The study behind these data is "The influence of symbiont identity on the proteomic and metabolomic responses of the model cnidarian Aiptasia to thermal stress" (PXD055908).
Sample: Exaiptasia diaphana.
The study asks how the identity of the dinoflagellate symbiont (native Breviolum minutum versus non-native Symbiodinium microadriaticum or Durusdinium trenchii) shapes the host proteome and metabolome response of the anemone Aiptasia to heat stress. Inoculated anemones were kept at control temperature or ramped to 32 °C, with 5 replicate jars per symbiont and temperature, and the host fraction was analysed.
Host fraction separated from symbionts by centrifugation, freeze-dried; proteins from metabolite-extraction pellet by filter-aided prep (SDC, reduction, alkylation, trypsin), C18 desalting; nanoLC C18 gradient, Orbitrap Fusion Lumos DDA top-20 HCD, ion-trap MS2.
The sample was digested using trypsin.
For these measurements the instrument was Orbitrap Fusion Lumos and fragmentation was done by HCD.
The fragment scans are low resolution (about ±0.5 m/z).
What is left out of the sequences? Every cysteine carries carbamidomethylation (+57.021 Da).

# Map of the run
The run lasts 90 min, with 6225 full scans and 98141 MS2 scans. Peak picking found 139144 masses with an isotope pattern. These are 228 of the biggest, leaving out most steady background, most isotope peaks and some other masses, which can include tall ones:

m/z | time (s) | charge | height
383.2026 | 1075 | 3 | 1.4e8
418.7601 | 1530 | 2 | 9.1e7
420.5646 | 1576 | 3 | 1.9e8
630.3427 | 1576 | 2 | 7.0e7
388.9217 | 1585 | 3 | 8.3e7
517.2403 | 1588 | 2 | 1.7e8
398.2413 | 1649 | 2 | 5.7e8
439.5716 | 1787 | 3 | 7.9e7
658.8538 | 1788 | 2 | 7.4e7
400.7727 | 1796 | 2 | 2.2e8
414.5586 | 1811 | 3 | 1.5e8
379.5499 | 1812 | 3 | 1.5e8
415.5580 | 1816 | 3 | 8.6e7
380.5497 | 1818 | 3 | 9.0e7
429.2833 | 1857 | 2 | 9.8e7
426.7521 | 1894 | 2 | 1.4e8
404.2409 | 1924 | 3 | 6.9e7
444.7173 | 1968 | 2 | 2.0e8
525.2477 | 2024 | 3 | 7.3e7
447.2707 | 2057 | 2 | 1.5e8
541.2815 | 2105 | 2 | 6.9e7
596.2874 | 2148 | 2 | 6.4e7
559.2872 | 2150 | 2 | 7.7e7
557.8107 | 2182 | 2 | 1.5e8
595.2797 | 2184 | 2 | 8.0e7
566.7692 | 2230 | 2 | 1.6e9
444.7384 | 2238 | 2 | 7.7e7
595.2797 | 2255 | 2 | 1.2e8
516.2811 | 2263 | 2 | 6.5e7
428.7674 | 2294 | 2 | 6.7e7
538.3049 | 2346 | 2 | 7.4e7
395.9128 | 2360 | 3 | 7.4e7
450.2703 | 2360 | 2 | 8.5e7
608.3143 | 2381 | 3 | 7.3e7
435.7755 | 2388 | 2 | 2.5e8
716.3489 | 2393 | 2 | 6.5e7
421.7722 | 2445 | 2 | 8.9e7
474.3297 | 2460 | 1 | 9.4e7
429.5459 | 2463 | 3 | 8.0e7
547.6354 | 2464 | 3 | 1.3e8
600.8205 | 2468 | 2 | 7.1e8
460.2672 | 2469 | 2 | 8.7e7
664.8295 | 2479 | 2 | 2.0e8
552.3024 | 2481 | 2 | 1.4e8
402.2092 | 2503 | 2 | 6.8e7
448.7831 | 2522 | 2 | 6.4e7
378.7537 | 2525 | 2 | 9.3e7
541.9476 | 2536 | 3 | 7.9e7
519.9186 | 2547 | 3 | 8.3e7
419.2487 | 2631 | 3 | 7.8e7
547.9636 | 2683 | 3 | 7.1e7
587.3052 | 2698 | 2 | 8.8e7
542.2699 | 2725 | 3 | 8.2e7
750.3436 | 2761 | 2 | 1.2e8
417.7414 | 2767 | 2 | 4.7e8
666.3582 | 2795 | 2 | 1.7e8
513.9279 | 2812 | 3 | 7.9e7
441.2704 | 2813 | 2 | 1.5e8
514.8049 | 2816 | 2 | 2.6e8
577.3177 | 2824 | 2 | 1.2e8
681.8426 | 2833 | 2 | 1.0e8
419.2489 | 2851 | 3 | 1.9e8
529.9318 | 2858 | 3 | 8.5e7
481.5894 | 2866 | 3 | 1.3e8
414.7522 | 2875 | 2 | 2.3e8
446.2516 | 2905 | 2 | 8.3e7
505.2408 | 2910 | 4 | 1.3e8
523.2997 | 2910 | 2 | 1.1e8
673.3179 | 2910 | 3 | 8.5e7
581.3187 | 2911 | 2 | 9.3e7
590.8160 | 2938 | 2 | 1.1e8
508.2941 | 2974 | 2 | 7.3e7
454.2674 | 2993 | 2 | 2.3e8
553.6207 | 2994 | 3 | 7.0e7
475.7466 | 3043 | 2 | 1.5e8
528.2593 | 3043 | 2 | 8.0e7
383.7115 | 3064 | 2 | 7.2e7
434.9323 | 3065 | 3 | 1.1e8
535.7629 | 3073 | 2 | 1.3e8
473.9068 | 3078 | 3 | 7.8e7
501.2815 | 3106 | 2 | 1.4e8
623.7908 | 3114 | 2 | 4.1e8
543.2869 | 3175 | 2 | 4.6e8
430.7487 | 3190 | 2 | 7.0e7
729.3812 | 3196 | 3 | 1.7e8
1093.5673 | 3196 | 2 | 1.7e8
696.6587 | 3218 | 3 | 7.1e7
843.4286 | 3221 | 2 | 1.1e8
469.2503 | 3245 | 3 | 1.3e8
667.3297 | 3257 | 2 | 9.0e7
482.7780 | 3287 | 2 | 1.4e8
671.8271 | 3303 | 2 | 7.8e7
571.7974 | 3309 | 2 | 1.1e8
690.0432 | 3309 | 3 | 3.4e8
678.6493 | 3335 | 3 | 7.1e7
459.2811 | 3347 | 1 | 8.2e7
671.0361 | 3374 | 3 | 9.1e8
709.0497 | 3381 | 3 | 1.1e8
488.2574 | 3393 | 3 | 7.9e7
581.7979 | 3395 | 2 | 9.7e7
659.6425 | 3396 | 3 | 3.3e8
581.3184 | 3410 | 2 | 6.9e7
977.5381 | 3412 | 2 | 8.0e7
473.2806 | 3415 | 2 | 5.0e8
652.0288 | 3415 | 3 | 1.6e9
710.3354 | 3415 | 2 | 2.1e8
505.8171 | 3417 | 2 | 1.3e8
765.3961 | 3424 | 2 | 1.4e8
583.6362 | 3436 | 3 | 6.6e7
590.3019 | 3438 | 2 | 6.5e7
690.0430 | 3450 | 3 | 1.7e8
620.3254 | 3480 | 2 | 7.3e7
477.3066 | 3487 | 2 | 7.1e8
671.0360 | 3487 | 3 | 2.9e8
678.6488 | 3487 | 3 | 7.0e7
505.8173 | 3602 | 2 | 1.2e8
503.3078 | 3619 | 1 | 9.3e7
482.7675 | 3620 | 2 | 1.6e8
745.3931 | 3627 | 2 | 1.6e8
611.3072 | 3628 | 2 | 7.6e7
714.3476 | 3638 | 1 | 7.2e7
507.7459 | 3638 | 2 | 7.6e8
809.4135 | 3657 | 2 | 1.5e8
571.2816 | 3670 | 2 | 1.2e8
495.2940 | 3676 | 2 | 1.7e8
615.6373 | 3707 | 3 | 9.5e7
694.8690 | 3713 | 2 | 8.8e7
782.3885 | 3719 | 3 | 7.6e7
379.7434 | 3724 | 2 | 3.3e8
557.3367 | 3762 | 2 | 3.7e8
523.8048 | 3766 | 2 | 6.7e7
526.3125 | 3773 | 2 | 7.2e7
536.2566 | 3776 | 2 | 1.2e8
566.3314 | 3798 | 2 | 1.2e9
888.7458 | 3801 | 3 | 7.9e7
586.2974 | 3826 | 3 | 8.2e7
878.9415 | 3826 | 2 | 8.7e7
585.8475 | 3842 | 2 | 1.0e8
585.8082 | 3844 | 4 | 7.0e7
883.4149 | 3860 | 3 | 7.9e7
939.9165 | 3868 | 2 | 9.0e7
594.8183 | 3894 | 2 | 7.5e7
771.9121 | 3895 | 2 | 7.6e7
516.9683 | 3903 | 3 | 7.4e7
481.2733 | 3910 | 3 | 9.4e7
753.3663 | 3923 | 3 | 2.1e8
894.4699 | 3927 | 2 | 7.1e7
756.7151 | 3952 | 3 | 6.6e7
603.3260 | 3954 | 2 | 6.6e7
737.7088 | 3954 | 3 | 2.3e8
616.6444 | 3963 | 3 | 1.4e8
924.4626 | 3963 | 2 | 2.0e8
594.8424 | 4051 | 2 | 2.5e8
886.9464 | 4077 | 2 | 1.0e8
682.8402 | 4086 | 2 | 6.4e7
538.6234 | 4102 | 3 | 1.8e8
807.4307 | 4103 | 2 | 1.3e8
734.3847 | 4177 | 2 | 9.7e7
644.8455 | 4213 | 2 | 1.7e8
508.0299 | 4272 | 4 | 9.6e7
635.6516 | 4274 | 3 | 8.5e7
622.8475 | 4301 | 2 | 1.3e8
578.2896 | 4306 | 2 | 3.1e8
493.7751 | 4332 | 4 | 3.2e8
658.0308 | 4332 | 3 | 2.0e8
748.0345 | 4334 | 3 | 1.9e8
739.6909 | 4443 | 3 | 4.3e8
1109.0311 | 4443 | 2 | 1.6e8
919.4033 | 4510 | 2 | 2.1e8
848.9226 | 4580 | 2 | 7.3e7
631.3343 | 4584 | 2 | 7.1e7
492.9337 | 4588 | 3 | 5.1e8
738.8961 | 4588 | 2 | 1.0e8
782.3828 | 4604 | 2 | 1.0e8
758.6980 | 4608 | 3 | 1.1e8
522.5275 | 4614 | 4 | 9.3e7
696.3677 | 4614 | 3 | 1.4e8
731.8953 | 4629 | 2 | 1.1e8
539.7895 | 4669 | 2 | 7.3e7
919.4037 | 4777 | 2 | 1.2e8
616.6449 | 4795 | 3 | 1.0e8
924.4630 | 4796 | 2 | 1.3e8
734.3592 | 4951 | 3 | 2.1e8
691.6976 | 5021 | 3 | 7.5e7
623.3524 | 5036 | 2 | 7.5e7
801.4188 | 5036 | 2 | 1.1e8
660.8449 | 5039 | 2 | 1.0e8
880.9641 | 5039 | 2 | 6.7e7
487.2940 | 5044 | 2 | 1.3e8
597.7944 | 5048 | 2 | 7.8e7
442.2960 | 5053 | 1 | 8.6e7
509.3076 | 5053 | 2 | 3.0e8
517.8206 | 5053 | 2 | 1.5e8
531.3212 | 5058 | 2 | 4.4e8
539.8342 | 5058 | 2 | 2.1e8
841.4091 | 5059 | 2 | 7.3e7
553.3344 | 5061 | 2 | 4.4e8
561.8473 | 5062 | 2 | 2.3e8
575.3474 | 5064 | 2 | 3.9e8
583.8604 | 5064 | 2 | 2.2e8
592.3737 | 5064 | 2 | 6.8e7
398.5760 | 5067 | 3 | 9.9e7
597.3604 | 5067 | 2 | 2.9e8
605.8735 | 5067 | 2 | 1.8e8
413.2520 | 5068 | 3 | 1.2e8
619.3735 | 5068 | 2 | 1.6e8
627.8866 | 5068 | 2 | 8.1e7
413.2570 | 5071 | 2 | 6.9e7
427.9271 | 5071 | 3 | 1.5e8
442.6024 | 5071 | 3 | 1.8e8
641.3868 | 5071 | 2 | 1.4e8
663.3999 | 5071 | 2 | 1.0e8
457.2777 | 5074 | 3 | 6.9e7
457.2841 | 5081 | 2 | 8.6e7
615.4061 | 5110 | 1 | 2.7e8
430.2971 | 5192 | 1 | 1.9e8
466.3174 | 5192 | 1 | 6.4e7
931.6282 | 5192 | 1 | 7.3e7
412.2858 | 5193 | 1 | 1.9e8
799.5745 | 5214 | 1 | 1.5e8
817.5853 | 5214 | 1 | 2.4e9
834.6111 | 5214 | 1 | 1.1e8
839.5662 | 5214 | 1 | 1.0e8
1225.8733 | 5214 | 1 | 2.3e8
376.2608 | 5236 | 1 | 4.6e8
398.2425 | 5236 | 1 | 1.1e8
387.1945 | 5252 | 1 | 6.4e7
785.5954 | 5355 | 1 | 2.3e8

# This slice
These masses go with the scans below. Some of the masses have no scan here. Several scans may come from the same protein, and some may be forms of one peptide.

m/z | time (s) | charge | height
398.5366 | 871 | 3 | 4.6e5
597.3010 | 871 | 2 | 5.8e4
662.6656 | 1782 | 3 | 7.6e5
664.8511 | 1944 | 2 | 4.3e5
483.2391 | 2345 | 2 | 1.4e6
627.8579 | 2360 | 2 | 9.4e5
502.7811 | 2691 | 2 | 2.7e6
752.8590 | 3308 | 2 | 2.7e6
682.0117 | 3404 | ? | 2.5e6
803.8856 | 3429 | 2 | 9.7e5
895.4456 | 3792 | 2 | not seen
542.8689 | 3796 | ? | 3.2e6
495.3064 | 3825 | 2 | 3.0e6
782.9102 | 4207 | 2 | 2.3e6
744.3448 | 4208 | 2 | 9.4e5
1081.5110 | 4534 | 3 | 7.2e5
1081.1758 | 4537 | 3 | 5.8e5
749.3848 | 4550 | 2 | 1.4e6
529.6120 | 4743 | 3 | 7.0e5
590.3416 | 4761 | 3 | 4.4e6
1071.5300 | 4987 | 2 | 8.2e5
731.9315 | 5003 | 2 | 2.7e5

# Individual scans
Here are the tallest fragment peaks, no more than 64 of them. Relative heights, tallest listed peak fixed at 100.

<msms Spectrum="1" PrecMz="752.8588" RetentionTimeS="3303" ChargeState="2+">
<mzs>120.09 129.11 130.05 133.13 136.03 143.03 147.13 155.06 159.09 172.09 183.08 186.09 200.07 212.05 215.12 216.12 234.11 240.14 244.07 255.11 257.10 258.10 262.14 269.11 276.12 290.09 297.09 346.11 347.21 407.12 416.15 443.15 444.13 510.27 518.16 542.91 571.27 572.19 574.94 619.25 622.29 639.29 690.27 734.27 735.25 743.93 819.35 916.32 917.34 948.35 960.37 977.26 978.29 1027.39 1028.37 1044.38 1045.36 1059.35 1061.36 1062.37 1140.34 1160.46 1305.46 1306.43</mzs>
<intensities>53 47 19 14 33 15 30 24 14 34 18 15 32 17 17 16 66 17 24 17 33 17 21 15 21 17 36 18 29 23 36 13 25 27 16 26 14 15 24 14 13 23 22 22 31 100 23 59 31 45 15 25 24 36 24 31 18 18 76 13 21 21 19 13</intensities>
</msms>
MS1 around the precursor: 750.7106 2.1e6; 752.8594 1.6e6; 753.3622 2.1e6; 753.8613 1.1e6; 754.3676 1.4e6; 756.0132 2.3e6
Plausible peptides:
1. QAGGFQYNEYLSK (secure, 99%)
From: Surfeit locus protein 4 homolog (A0A913XHM7)
Fragment matches: imm. F (120.09), y1-H2O (129.11), imm. Y (136.03), y1 (147.13), a2 (172.09), b2-NH3 (183.08), b2 (200.07), y2 (234.11), b3-NH3 (240.14), b3 (257.10), b4-NH3 (297.09), y3 (347.21), b5-H2O (443.15), b5-NH3 (444.13), y4 (510.27), b6-H2O (571.27), b6-NH3 (572.19), y5-NH3 (622.29), y5 (639.29), b7-H2O (734.27), b7-NH3 (735.25), precursor-H2O^2 (743.93), y7 (916.32), y7 isotope (917.34), y8 (1044.38), y8 isotope (1045.36), y11 (1305.46), y11 isotope (1306.43)

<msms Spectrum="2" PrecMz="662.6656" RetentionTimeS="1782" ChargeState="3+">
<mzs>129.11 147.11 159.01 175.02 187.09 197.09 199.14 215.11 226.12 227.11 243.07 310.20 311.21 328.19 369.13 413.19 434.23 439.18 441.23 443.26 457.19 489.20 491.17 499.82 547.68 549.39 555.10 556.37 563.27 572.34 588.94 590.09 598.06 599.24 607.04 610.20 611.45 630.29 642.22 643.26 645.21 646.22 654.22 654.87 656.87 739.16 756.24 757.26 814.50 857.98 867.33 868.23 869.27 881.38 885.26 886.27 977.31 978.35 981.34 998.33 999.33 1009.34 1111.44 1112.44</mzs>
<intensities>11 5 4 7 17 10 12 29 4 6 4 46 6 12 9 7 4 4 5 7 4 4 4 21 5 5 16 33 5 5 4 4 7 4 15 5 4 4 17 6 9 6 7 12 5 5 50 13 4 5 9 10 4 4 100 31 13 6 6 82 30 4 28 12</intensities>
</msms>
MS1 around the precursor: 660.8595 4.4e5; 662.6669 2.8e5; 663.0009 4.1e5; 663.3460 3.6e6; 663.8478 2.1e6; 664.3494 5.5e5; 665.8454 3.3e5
Plausible peptides:
1. SALSHAVTNKPDSDESSLK (probable, 90%)
From: Poly [ADP-ribose] polymerase (A0A913YTP7)
Fragment matches: y1-H2O (129.11), y1 (147.11), b2 (159.01), y4 (434.23), y9^2 (489.20), y5 (563.27), b12^2 (611.45), b13^2 (654.87), y15^2 (814.50), y16^2 (857.98), b9 (881.38), y9 (977.31), y9 isotope (978.35)

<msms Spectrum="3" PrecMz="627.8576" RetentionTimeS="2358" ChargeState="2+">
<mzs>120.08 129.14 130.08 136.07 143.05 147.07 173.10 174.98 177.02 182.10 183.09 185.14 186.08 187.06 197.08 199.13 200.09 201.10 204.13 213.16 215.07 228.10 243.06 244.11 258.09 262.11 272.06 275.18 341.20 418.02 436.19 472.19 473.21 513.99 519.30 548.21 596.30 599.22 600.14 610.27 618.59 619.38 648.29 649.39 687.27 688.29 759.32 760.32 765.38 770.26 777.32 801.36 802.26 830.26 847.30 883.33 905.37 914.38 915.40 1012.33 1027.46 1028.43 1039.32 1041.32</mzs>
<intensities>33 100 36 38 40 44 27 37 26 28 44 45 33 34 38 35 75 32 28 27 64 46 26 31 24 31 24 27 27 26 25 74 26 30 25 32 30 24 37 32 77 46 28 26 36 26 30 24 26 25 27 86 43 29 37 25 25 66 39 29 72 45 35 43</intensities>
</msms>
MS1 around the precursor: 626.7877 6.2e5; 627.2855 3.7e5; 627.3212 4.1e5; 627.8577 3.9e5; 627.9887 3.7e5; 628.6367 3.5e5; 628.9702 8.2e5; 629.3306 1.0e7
Plausible peptides:
1. QVIISNQPIDK (probable, 95%)
From: Pentatricopeptide repeat-containing protein-mitochondrial domain-containing protein (A0A913XM94)
Fragment matches: y1 (147.07), a2 (200.09), b2 (228.10), y2 (262.11), b3 (341.20), b4-H2O (436.19), y4 (472.19), y4 isotope (473.21), y5 (600.14), precursor-H2O^2 (618.59), b7-H2O (765.38), y7 (801.36), y7 isotope (802.26), y8 (914.38), y8 isotope (915.40), y9 (1027.46), y9 isotope (1028.43)

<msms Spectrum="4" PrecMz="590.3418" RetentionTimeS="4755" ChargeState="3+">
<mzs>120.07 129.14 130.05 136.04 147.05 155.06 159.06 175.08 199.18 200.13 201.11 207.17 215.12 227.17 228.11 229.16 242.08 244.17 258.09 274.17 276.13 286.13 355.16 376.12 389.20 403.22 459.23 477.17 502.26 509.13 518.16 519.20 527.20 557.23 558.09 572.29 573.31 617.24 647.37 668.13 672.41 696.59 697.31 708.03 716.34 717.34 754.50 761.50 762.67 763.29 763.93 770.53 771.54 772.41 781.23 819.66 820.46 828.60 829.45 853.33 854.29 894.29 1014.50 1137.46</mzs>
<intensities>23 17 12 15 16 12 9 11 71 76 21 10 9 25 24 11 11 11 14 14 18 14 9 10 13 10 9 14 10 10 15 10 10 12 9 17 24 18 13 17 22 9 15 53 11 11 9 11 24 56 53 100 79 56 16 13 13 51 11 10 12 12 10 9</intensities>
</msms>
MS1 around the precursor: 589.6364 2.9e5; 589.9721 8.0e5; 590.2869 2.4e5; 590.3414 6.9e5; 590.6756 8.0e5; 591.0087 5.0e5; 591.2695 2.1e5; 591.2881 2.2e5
Plausible peptides:
1. ILQADDVDKVVAIIEK (secure, 99%)
From: Proteasome subunit alpha type (A0A913X259)
Fragment matches: y1 (147.05), a2 (199.18), b2 (227.17), y2-H2O (258.09), y2 (276.13), b3 (355.16), y3 (389.20), y4 (502.26), y10^2 (557.23), y5 (573.31), y6 (672.41), y13^2 (708.03), y7-NH3 (754.50), y15^2 (828.60), y9 (1014.50)

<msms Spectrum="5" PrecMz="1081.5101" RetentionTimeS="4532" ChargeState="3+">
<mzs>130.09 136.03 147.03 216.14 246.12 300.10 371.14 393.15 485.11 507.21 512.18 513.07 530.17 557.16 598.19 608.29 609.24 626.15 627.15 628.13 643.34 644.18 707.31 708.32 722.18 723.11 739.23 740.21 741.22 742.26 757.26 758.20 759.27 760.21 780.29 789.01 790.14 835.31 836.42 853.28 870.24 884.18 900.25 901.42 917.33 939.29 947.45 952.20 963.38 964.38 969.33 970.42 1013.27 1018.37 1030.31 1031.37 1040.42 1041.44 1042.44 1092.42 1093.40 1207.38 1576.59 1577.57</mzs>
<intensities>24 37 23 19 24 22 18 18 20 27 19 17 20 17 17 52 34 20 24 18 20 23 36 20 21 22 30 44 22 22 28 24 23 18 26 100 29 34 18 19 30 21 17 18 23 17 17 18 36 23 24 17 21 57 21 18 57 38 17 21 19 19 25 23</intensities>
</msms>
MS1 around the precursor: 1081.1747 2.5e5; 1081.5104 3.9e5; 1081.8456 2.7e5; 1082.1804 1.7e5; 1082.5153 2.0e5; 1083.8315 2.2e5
Plausible peptides:
1. EASNQNICIGNTYSLPSDANEQQVTNFVK selected as M+1 (probable, 95%)
From: G-protein coupled receptors family 3 profile domain-containing protein (A0A913XEA7)
Fragment matches: y1-NH3 (130.09), imm. Y (136.03), y1 (147.03), y2 (246.12), y3 (393.15), y4 (507.21), b5-H2O (512.18), b5 (530.17), y5 (608.29), b6-H2O (626.15), b6-NH3 (627.15), b6 (644.18), y6 (707.31), y6 isotope (708.32), b7-H2O (739.23), b7-NH3 or y13^2 (740.21), b7 (757.26), y14^2 (789.01), y7 (835.31), y7 isotope (836.42), b8-NH3 (900.25), b8 (917.33), y8 (963.38), y8 isotope (964.38), b9-NH3 (1013.27), b19^2 (1018.37), b9 (1030.31), b9 isotope (1031.37), y9 (1092.42), y14 (1576.59), y14 isotope (1577.57)

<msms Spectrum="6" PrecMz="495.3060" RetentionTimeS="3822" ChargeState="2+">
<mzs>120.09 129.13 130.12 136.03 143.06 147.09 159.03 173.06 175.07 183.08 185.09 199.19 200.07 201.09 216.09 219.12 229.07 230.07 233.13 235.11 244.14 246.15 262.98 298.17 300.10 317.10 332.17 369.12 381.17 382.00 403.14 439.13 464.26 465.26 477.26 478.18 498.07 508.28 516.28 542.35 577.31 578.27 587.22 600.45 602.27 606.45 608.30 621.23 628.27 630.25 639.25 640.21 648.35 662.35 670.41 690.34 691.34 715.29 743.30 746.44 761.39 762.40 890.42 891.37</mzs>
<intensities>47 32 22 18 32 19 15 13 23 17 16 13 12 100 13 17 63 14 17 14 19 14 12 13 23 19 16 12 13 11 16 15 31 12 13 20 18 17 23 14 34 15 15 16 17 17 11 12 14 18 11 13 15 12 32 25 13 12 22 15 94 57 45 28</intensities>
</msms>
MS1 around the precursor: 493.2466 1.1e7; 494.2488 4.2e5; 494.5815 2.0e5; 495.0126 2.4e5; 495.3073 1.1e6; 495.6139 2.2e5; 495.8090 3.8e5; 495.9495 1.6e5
Plausible peptides:
1. VEAILFAVK (secure, 99%)
From: G-protein coupled receptors family 3 profile domain-containing protein (A0A913XEA7)
Fragment matches: imm. F (120.09), y1-H2O (129.13), y1 (147.09), a2 (201.09), b2 (229.07), y2 (246.15), b3 (300.10), y3 (317.10), y7^2 (381.17), y4 (464.26), y4 isotope (465.26), b5-H2O (508.28), y5 (577.31), y5 isotope (578.27), y6 (690.34), y6 isotope (691.34), y7 (761.39), y7 isotope (762.40), y8 (890.42), y8 isotope (891.37)

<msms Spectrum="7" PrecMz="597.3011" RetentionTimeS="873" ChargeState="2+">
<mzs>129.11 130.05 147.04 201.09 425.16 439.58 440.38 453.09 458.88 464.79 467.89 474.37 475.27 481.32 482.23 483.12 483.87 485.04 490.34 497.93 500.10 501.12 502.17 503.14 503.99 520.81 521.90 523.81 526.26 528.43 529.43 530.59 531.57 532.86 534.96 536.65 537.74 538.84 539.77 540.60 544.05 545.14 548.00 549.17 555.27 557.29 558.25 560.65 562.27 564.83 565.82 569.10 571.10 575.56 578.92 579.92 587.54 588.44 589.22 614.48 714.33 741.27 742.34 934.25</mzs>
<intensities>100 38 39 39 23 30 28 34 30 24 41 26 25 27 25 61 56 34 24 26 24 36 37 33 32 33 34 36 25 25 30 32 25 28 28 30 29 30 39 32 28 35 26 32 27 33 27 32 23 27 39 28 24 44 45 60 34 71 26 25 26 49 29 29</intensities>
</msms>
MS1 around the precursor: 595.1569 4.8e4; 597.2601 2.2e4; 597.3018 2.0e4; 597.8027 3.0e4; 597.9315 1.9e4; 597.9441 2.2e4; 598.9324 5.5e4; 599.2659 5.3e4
Plausible peptides:
1. DISHHESQIK (secure, 99%)
From: Mitochondrial ATPase inhibitor (A0A913X3P9)
Fragment matches: y1 (147.04), a2 (201.09), a4 (425.16), y7^2 (439.58), b4 (453.09), y8^2 (483.12), y9^2 (539.77), precursor-H2O^2 (588.44), y6 (741.27), y6 isotope (742.34), b8 (934.25)

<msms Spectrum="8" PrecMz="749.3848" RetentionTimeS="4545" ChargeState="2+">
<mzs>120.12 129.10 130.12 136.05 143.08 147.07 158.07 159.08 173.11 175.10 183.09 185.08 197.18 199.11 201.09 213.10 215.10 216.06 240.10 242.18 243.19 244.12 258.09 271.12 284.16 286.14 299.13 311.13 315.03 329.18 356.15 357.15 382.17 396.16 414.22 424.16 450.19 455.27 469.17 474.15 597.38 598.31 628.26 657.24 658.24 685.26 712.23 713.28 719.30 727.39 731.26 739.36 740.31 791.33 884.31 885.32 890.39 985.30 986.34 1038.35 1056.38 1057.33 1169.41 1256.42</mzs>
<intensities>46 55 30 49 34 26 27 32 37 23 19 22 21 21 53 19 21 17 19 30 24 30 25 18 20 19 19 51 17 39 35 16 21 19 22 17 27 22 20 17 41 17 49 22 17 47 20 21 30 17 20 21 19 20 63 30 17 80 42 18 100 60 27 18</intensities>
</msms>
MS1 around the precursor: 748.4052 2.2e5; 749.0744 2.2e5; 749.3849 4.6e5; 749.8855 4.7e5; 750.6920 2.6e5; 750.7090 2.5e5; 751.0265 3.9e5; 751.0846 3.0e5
Plausible peptides:
1. AGLSLATGDDFGFVK (secure, 99%)
From: Echinoderm microtubule-associated protein-like 6 (A0A913YDN2)
Fragment matches: imm. F (120.12), b2 (129.10), y1 (147.07), b3 (242.18), b4-H2O (311.13), b4 (329.18), a5 or y7^2 (414.22), b5-H2O (424.16), y4 (450.19), y5 (597.38), y5 isotope (598.31), y13^2 (685.26), y6 (712.23), y8 (884.31), y8 isotope (885.32), y9 (985.30), y9 isotope (986.34), y10 (1056.38), y10 isotope (1057.33), y11 (1169.41), y12 (1256.42)

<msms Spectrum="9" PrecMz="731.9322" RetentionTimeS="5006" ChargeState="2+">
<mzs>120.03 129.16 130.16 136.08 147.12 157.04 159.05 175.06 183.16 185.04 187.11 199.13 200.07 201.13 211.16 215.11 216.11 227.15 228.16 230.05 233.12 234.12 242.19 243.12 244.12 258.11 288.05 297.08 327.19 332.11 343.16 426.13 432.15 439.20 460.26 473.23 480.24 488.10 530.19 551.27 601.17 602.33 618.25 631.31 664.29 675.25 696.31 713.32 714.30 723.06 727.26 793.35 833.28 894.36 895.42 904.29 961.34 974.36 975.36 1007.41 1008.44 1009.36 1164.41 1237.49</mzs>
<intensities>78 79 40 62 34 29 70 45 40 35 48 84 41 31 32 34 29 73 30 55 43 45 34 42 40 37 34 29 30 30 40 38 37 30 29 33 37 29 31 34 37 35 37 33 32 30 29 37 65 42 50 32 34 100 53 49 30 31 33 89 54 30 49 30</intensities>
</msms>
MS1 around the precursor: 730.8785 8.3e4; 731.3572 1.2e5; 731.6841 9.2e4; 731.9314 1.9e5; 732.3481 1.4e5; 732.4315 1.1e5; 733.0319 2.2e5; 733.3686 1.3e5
Plausible peptides:
1. LLTQLTELAFVSK (secure, 99%)
From: Poly [ADP-ribose] polymerase (A0A913YTP7)
Fragment matches: imm. F (120.03), y1 (147.12), a2 (199.13), b2 (227.15), y2 (234.12), y4 (480.24), y5 (551.27), y6 (664.29), y12^2 (675.25), precursor-H2O^2 (723.06), y7 (793.35), y8 (894.36), y8 isotope (895.42), y9 (1007.41), y9 isotope (1008.44)

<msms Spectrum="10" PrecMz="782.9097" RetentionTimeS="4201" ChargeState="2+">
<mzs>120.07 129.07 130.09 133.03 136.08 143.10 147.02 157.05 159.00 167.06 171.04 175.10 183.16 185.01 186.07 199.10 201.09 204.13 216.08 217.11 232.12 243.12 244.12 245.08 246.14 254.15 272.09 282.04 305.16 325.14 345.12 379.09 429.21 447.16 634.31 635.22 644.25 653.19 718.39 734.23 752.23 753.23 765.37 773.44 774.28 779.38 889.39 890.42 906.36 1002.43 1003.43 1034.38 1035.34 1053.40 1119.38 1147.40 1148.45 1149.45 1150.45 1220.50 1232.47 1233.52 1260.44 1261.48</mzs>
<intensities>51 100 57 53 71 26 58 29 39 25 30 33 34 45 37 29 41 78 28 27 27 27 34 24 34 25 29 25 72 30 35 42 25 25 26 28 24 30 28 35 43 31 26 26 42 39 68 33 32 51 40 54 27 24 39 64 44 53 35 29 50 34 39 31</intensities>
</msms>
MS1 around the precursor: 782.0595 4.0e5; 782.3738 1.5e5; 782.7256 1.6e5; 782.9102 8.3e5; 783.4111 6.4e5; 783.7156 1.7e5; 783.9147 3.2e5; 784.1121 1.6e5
Plausible peptides:
1. ALCAFITDQVAEVK (secure, 99%)
From: TOG domain-containing protein (A0A913XCR9)
Fragment matches: imm. F (120.07), y1-H2O (129.07), y1 (147.02), a2 (157.05), b2-H2O (167.06), b2 (185.01), y2 (246.14), b3 (345.12), y4-NH3 (429.21), y8 (889.39), y8 isotope (890.42), y9 (1002.43), y9 isotope (1003.43), b10 (1119.38), y10 (1149.45), y10 isotope (1150.45), y11 (1220.50)

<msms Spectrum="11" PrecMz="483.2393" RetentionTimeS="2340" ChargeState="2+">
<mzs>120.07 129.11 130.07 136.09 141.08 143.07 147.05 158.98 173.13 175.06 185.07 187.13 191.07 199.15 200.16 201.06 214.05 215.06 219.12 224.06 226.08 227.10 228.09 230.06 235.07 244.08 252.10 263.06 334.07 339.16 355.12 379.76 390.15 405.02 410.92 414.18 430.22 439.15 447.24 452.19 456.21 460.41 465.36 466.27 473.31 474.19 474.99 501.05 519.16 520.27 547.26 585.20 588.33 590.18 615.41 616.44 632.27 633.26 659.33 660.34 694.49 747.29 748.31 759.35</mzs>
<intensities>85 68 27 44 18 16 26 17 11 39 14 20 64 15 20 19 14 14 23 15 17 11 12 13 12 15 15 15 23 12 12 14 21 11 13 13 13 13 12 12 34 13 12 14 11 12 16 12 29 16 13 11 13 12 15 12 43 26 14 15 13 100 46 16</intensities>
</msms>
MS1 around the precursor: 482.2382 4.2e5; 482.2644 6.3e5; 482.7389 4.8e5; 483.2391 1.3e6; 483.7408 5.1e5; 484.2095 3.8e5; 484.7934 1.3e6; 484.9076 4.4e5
Plausible peptides:
1. AFDLENTR (favoured, 70%)
2. other (outside chance, 30%)
From: CUB domain-containing protein (A0A913YNC9), if the peptide is right
Fragment matches: imm. F (120.07), y1 (175.06), a2 (191.07), b2 (219.12), b3 (334.07), y3 (390.15), b4 (447.24), precursor-H2O^2 (474.19), y4 (519.16), y5 (632.27), y6 (747.29), y6 isotope (748.31)

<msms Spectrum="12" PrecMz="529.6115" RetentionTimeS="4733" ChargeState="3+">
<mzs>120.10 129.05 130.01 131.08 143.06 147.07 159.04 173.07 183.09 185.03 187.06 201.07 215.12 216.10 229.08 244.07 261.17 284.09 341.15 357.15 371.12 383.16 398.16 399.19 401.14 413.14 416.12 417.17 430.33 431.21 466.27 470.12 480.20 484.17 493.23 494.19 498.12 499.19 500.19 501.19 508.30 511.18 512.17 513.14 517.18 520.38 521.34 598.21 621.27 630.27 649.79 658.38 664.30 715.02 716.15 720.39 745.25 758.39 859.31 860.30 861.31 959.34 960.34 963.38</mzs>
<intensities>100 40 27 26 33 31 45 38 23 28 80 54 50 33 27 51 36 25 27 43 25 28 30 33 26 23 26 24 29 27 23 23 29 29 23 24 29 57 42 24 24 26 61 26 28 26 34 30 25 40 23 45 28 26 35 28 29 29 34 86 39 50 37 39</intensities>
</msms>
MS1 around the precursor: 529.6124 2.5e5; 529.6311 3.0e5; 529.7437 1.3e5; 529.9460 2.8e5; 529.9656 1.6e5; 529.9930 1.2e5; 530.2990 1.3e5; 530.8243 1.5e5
Plausible peptides:
1. ASLNELVDFVTHNK (secure, 99%)
From: Serine/threonine protein phosphatase 2A regulatory subunit (A0A913Y0K4)
Fragment matches: imm. F (120.10), y1-H2O (129.05), y1 (147.07), b2 (159.04), a3 (244.07), y2 (261.17), y3 (398.16), y8^2 (480.20), b5-NH3 (498.12), y4 (499.19), y5 (598.21), y11^2 (658.38), b12^2 (664.30), y12^2 (715.02), y6 (745.25), y13^2 (758.39), y7 (860.30), y7 isotope (861.31), y8 (959.34), y8 isotope (960.34)

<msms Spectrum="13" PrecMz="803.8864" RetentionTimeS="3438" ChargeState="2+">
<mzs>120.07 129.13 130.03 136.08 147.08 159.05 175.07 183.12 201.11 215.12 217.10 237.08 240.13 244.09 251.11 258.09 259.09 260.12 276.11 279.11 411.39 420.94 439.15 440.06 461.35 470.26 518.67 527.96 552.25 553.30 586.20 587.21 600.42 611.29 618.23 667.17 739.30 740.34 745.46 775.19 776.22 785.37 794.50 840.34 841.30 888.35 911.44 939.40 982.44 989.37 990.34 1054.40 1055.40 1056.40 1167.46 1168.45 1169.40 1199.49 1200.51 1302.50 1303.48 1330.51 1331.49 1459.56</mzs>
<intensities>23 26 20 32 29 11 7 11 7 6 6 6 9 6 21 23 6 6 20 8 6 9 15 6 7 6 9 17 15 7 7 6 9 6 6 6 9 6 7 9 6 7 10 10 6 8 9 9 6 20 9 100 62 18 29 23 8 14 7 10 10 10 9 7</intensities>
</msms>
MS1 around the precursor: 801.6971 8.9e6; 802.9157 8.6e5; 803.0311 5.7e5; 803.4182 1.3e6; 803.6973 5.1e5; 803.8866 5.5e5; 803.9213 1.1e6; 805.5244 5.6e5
Plausible peptides:
1. DYEPITLEEAQNGK (secure, 99%)
From: choline-phosphate cytidylyltransferase (A0A913XQI7)
Fragment matches: y1-H2O (129.13), imm. Y (136.08), y1 (147.08), a2 (251.11), b2 (279.11), y11^2 or b5-H2O (600.42), b5 (618.23), y7 (775.19), y8 (888.35), y9 (989.37), y9 isotope (990.34), y11 (1199.49), y11 isotope (1200.51)

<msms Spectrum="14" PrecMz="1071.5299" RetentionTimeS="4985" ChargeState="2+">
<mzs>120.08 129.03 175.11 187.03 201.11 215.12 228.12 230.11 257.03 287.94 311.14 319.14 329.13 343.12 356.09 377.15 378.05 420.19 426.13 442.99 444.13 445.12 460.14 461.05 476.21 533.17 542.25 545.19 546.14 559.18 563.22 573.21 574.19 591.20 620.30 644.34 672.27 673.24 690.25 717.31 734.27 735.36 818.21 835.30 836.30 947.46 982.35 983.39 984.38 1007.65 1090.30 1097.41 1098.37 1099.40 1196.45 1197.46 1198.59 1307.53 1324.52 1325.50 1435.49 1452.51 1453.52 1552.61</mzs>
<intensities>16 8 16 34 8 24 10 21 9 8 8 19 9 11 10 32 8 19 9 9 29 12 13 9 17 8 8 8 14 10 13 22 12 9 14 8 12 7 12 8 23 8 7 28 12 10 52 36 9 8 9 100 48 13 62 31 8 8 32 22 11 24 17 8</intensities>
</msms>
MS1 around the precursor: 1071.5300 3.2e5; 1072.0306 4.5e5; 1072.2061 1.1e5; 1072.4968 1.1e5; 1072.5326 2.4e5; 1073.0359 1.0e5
Plausible peptides:
1. TINDFVQQVDFTNSLTGSR (secure, 99%)
From: G-protein coupled receptors family 3 profile domain-containing protein (A0A913XEA7)
Fragment matches: imm. F (120.08), y1 (175.11), a2 (187.03), b2 (215.12), b3-H2O (311.14), y3 (319.14), b3 (329.13), y4 (420.19), b4-H2O (426.13), b4 (444.13), b4 isotope (445.12), y5 (533.17), a5 (563.22), b5-H2O (573.21), b5 (591.20), y6 (620.30), b6-H2O (672.27), b6 (690.25), y7-NH3 (717.31), y7 (734.27), y7 isotope (735.36), y8 (835.30), y8 isotope (836.30), y9 (982.35), y9 isotope (983.39), y10 (1097.41), y10 isotope (1098.37), y11 (1196.45), y11 isotope (1197.46), b11 (1307.53), y12 (1324.52), y12 isotope (1325.50), y13-NH3 (1435.49), y13 (1452.51), y13 isotope (1453.52)

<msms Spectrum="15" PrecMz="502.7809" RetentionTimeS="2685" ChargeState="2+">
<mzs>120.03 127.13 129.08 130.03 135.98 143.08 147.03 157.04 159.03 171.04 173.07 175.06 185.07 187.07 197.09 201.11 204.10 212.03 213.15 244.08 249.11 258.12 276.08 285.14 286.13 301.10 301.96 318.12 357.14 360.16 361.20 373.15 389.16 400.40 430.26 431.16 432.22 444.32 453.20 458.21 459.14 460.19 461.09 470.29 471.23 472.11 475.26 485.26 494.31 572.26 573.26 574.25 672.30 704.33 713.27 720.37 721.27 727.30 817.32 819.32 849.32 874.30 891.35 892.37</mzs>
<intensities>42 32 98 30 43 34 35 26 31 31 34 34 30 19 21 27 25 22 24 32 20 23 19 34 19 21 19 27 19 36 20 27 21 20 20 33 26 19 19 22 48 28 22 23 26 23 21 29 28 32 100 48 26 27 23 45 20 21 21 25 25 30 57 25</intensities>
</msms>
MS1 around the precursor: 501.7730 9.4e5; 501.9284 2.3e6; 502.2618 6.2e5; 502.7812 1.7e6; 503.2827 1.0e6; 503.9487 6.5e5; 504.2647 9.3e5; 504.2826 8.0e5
Plausible peptides:
1. LGNFAALNGK (secure, 99%)
From: LIM zinc-binding domain-containing protein (A0A913Y972)
Fragment matches: imm. F (120.03), y1-H2O (129.08), a2 (143.08), y1 (147.03), b2 (171.04), y2-NH3 (187.07), y2 (204.10), b3 (285.14), y3-NH3 (301.10), y3 (318.12), y4 (431.16), b5-H2O or y5-NH3 (485.26), y6 (573.26), y7 (720.37), y7 isotope (721.27), y8-NH3 (817.32), y9 (891.35), y9 isotope (892.37)

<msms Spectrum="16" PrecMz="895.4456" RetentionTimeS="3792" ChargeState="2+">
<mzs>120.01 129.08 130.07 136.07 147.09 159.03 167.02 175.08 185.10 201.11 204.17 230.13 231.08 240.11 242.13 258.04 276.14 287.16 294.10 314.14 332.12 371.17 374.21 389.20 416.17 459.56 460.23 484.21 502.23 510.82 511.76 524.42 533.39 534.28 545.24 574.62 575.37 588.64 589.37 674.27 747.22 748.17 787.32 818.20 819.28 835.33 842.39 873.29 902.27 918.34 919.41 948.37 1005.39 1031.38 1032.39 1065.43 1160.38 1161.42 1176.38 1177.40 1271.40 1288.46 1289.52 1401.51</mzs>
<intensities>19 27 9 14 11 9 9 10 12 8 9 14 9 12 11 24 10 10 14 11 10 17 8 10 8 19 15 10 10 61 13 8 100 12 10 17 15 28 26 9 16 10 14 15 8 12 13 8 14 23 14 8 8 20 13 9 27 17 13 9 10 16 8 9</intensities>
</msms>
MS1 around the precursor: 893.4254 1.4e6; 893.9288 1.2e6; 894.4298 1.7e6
Plausible peptides:
1. SSTLLQEEDIEEIQR (secure, 99%)
From: EF-hand domain-containing protein (A0A913XJ22)
Fragment matches: a2 (147.09), y1 or b2 (175.08), b3-H2O (258.04), b3 (276.14), b4-H2O (371.17), b4 (389.20), y3 (416.17), b5-H2O (484.21), b5 (502.23), y4 (545.24), y5 (674.27), y6 (787.32), y7 (902.27), y8 (1031.38), y8 isotope (1032.39), y9 (1160.38), y9 isotope (1161.42), y10 (1288.46), y10 isotope (1289.52), y11 (1401.51)

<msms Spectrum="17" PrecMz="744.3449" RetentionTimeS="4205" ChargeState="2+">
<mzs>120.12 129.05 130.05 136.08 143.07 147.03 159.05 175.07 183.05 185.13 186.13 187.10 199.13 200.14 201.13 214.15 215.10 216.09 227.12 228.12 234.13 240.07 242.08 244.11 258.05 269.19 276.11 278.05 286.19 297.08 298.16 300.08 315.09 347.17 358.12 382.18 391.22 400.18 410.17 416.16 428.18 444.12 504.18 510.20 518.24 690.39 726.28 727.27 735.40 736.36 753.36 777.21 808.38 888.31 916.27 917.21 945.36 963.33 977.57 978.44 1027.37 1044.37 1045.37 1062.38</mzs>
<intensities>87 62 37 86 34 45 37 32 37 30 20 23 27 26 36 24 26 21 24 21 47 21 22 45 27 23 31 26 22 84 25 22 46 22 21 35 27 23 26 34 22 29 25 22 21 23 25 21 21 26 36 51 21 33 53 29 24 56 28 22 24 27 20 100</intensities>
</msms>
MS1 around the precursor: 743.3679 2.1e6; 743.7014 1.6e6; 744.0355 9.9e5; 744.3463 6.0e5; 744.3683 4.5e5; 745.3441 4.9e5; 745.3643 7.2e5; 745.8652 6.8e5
Relative to scan 1, the neutral mass is about 17.03 Da lighter. Recurring here: scan 1's y1, y2, y3, y4, y7 and y8. Shifted by that mass: scan 1's b2 to 183.05, b3 to 240.07.
Plausible peptides:
1. (-17.03)-QAGGFQYNEYLSK (secure, 99%)
From: Surfeit locus protein 4 homolog (A0A913XHM7)
Fragment matches: imm. F (120.12), y1-H2O (129.05), imm. Y (136.08), y1 (147.03), b2 (183.05), y2 (234.13), b3 (240.07), b4 (297.08), y3 (347.17), a5 (416.16), b5 (444.12), y4 (510.20), y6-NH3 (736.36), y6 (753.36), y7 (916.27), y7 isotope (917.21), y8 (1044.37), y8 isotope (1045.37)

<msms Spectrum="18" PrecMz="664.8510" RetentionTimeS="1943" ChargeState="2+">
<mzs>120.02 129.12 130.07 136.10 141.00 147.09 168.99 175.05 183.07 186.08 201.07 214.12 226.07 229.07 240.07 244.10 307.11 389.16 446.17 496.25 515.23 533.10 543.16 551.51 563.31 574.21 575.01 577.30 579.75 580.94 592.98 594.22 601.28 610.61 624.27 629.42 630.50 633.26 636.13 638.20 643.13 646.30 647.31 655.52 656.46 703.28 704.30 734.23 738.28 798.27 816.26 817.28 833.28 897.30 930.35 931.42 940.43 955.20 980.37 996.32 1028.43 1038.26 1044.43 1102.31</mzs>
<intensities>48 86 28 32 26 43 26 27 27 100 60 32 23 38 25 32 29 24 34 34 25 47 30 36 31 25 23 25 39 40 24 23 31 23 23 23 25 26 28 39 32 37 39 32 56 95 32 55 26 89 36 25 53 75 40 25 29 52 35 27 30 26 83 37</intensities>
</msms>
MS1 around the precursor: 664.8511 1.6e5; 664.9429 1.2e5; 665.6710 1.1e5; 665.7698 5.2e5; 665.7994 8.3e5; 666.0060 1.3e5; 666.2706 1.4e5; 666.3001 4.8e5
Plausible peptides:
1. ANVNNLGLSGNQK (secure, 99%)
From: Poly [ADP-ribose] polymerase (A0A913YTP7)
Fragment matches: y1 (147.09), b2-NH3 (168.99), b2 (186.08), y3 (389.16), y4 (446.17), y5-H2O (515.23), y5 (533.10), y12^2 (629.42), y6 (646.30), precursor-H2O^2 (655.52), y7 (703.28), y7 isotope (704.30), y8 (816.26), y9 (930.35), y9 isotope (931.42), b10 (940.43), y10 (1044.43)

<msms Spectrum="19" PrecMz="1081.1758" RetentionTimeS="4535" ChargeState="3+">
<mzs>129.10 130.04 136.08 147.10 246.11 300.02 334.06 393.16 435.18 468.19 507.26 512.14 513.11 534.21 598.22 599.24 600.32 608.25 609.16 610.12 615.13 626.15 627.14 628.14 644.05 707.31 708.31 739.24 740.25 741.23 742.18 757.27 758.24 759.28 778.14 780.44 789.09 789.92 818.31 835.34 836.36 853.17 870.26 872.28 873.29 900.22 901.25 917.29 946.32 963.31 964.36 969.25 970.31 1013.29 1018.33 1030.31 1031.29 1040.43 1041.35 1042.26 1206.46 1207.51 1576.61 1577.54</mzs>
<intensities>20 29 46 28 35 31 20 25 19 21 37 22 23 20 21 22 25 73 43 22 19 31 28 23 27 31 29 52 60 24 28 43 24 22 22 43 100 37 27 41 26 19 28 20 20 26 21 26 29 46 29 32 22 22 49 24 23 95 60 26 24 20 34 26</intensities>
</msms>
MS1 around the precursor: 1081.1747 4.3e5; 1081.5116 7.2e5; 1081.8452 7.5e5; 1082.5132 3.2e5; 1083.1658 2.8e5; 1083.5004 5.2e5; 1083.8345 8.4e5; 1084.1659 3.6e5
Plausible peptides:
1. EASNQNICIGNTYSLPSDANEQQVTNFVK (secure, 99%)
From: G-protein coupled receptors family 3 profile domain-containing protein (A0A913XEA7)
Fragment matches: y1-H2O (129.10), y1-NH3 (130.04), imm. Y (136.08), y1 (147.10), y2 (246.11), y3 (393.16), y4 (507.26), b5-H2O (512.14), b5-NH3 (513.11), y5 (608.25), b6-H2O (626.15), b6 (644.05), y6 (707.31), b7-H2O (739.24), b7-NH3 or y13^2 (740.25), b7 (757.27), b7 isotope (758.24), y14^2 (789.09), y7-NH3 (818.31), y7 (835.34), y7 isotope (836.36), b8-NH3 (900.22), b8 (917.29), y8-NH3 (946.32), y8 (963.31), y8 isotope (964.36), b9-NH3 (1013.29), b19^2 (1018.33), b9 (1030.31), y10 (1206.46), y10 isotope (1207.51), y14 (1576.61), y14 isotope (1577.54)

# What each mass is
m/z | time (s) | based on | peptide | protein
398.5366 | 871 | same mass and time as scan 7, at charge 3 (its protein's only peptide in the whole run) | DISHHESQIK | Mitochondrial ATPase inhibitor (A0A913X3P9) (rests on one peptide)
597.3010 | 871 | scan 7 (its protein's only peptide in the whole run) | DISHHESQIK | Mitochondrial ATPase inhibitor (A0A913X3P9) (rests on one peptide)
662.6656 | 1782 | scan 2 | SALSHAVTNKPDSDESSLK | Poly [ADP-ribose] polymerase (A0A913YTP7)
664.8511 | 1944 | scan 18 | ANVNNLGLSGNQK | Poly [ADP-ribose] polymerase (A0A913YTP7)
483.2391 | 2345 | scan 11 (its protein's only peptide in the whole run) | AFDLENTR (uncertain) | CUB domain-containing protein (A0A913YNC9), if the peptide is right (rests on one peptide)
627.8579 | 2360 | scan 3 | QVIISNQPIDK | Pentatricopeptide repeat-containing protein-mitochondrial domain-containing protein (A0A913XM94)
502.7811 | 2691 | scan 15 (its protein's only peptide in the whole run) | LGNFAALNGK | LIM zinc-binding domain-containing protein (A0A913Y972) (rests on one peptide)
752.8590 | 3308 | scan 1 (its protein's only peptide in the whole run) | QAGGFQYNEYLSK | Surfeit locus protein 4 homolog (A0A913XHM7) (rests on one peptide)
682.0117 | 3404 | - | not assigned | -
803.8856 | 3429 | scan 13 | DYEPITLEEAQNGK | choline-phosphate cytidylyltransferase (A0A913XQI7)
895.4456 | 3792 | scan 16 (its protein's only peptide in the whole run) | SSTLLQEEDIEEIQR | EF-hand domain-containing protein (A0A913XJ22) (rests on one peptide)
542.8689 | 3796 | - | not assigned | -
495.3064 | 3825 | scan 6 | VEAILFAVK | G-protein coupled receptors family 3 profile domain-containing protein (A0A913XEA7)
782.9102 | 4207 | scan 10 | ALCAFITDQVAEVK | TOG domain-containing protein (A0A913XCR9)
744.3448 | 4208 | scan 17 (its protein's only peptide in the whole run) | (-17.03)-QAGGFQYNEYLSK | Surfeit locus protein 4 homolog (A0A913XHM7) (rests on one peptide)
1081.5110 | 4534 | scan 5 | EASNQNICIGNTYSLPSDANEQQVTNFVK selected as M+1 | G-protein coupled receptors family 3 profile domain-containing protein (A0A913XEA7)
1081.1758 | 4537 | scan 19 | EASNQNICIGNTYSLPSDANEQQVTNFVK | G-protein coupled receptors family 3 profile domain-containing protein (A0A913XEA7)
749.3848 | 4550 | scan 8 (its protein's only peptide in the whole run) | AGLSLATGDDFGFVK | Echinoderm microtubule-associated protein-like 6 (A0A913YDN2) (rests on one peptide)
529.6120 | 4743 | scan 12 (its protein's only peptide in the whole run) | ASLNELVDFVTHNK | Serine/threonine protein phosphatase 2A regulatory subunit (A0A913Y0K4) (rests on one peptide)
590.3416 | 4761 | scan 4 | ILQADDVDKVVAIIEK | Proteasome subunit alpha type (A0A913X259)
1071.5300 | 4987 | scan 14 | TINDFVQQVDFTNSLTGSR | G-protein coupled receptors family 3 profile domain-containing protein (A0A913XEA7)
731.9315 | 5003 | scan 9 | LLTQLTELAFVSK | Poly [ADP-ribose] polymerase (A0A913YTP7)

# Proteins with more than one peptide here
- Scans 2, 9 and 18: 3 peptides of Poly [ADP-ribose] polymerase (A0A913YTP7). These scans cover residues 1317-1329, 1458-1476 and 2329-2341 of its 2587 residues.
- Scans 5, 6, 14 and 19: 3 peptides of G-protein coupled receptors family 3 profile domain-containing protein (A0A913XEA7). These scans cover residues 69-77, 214-242 and 414-432 of its 881 residues.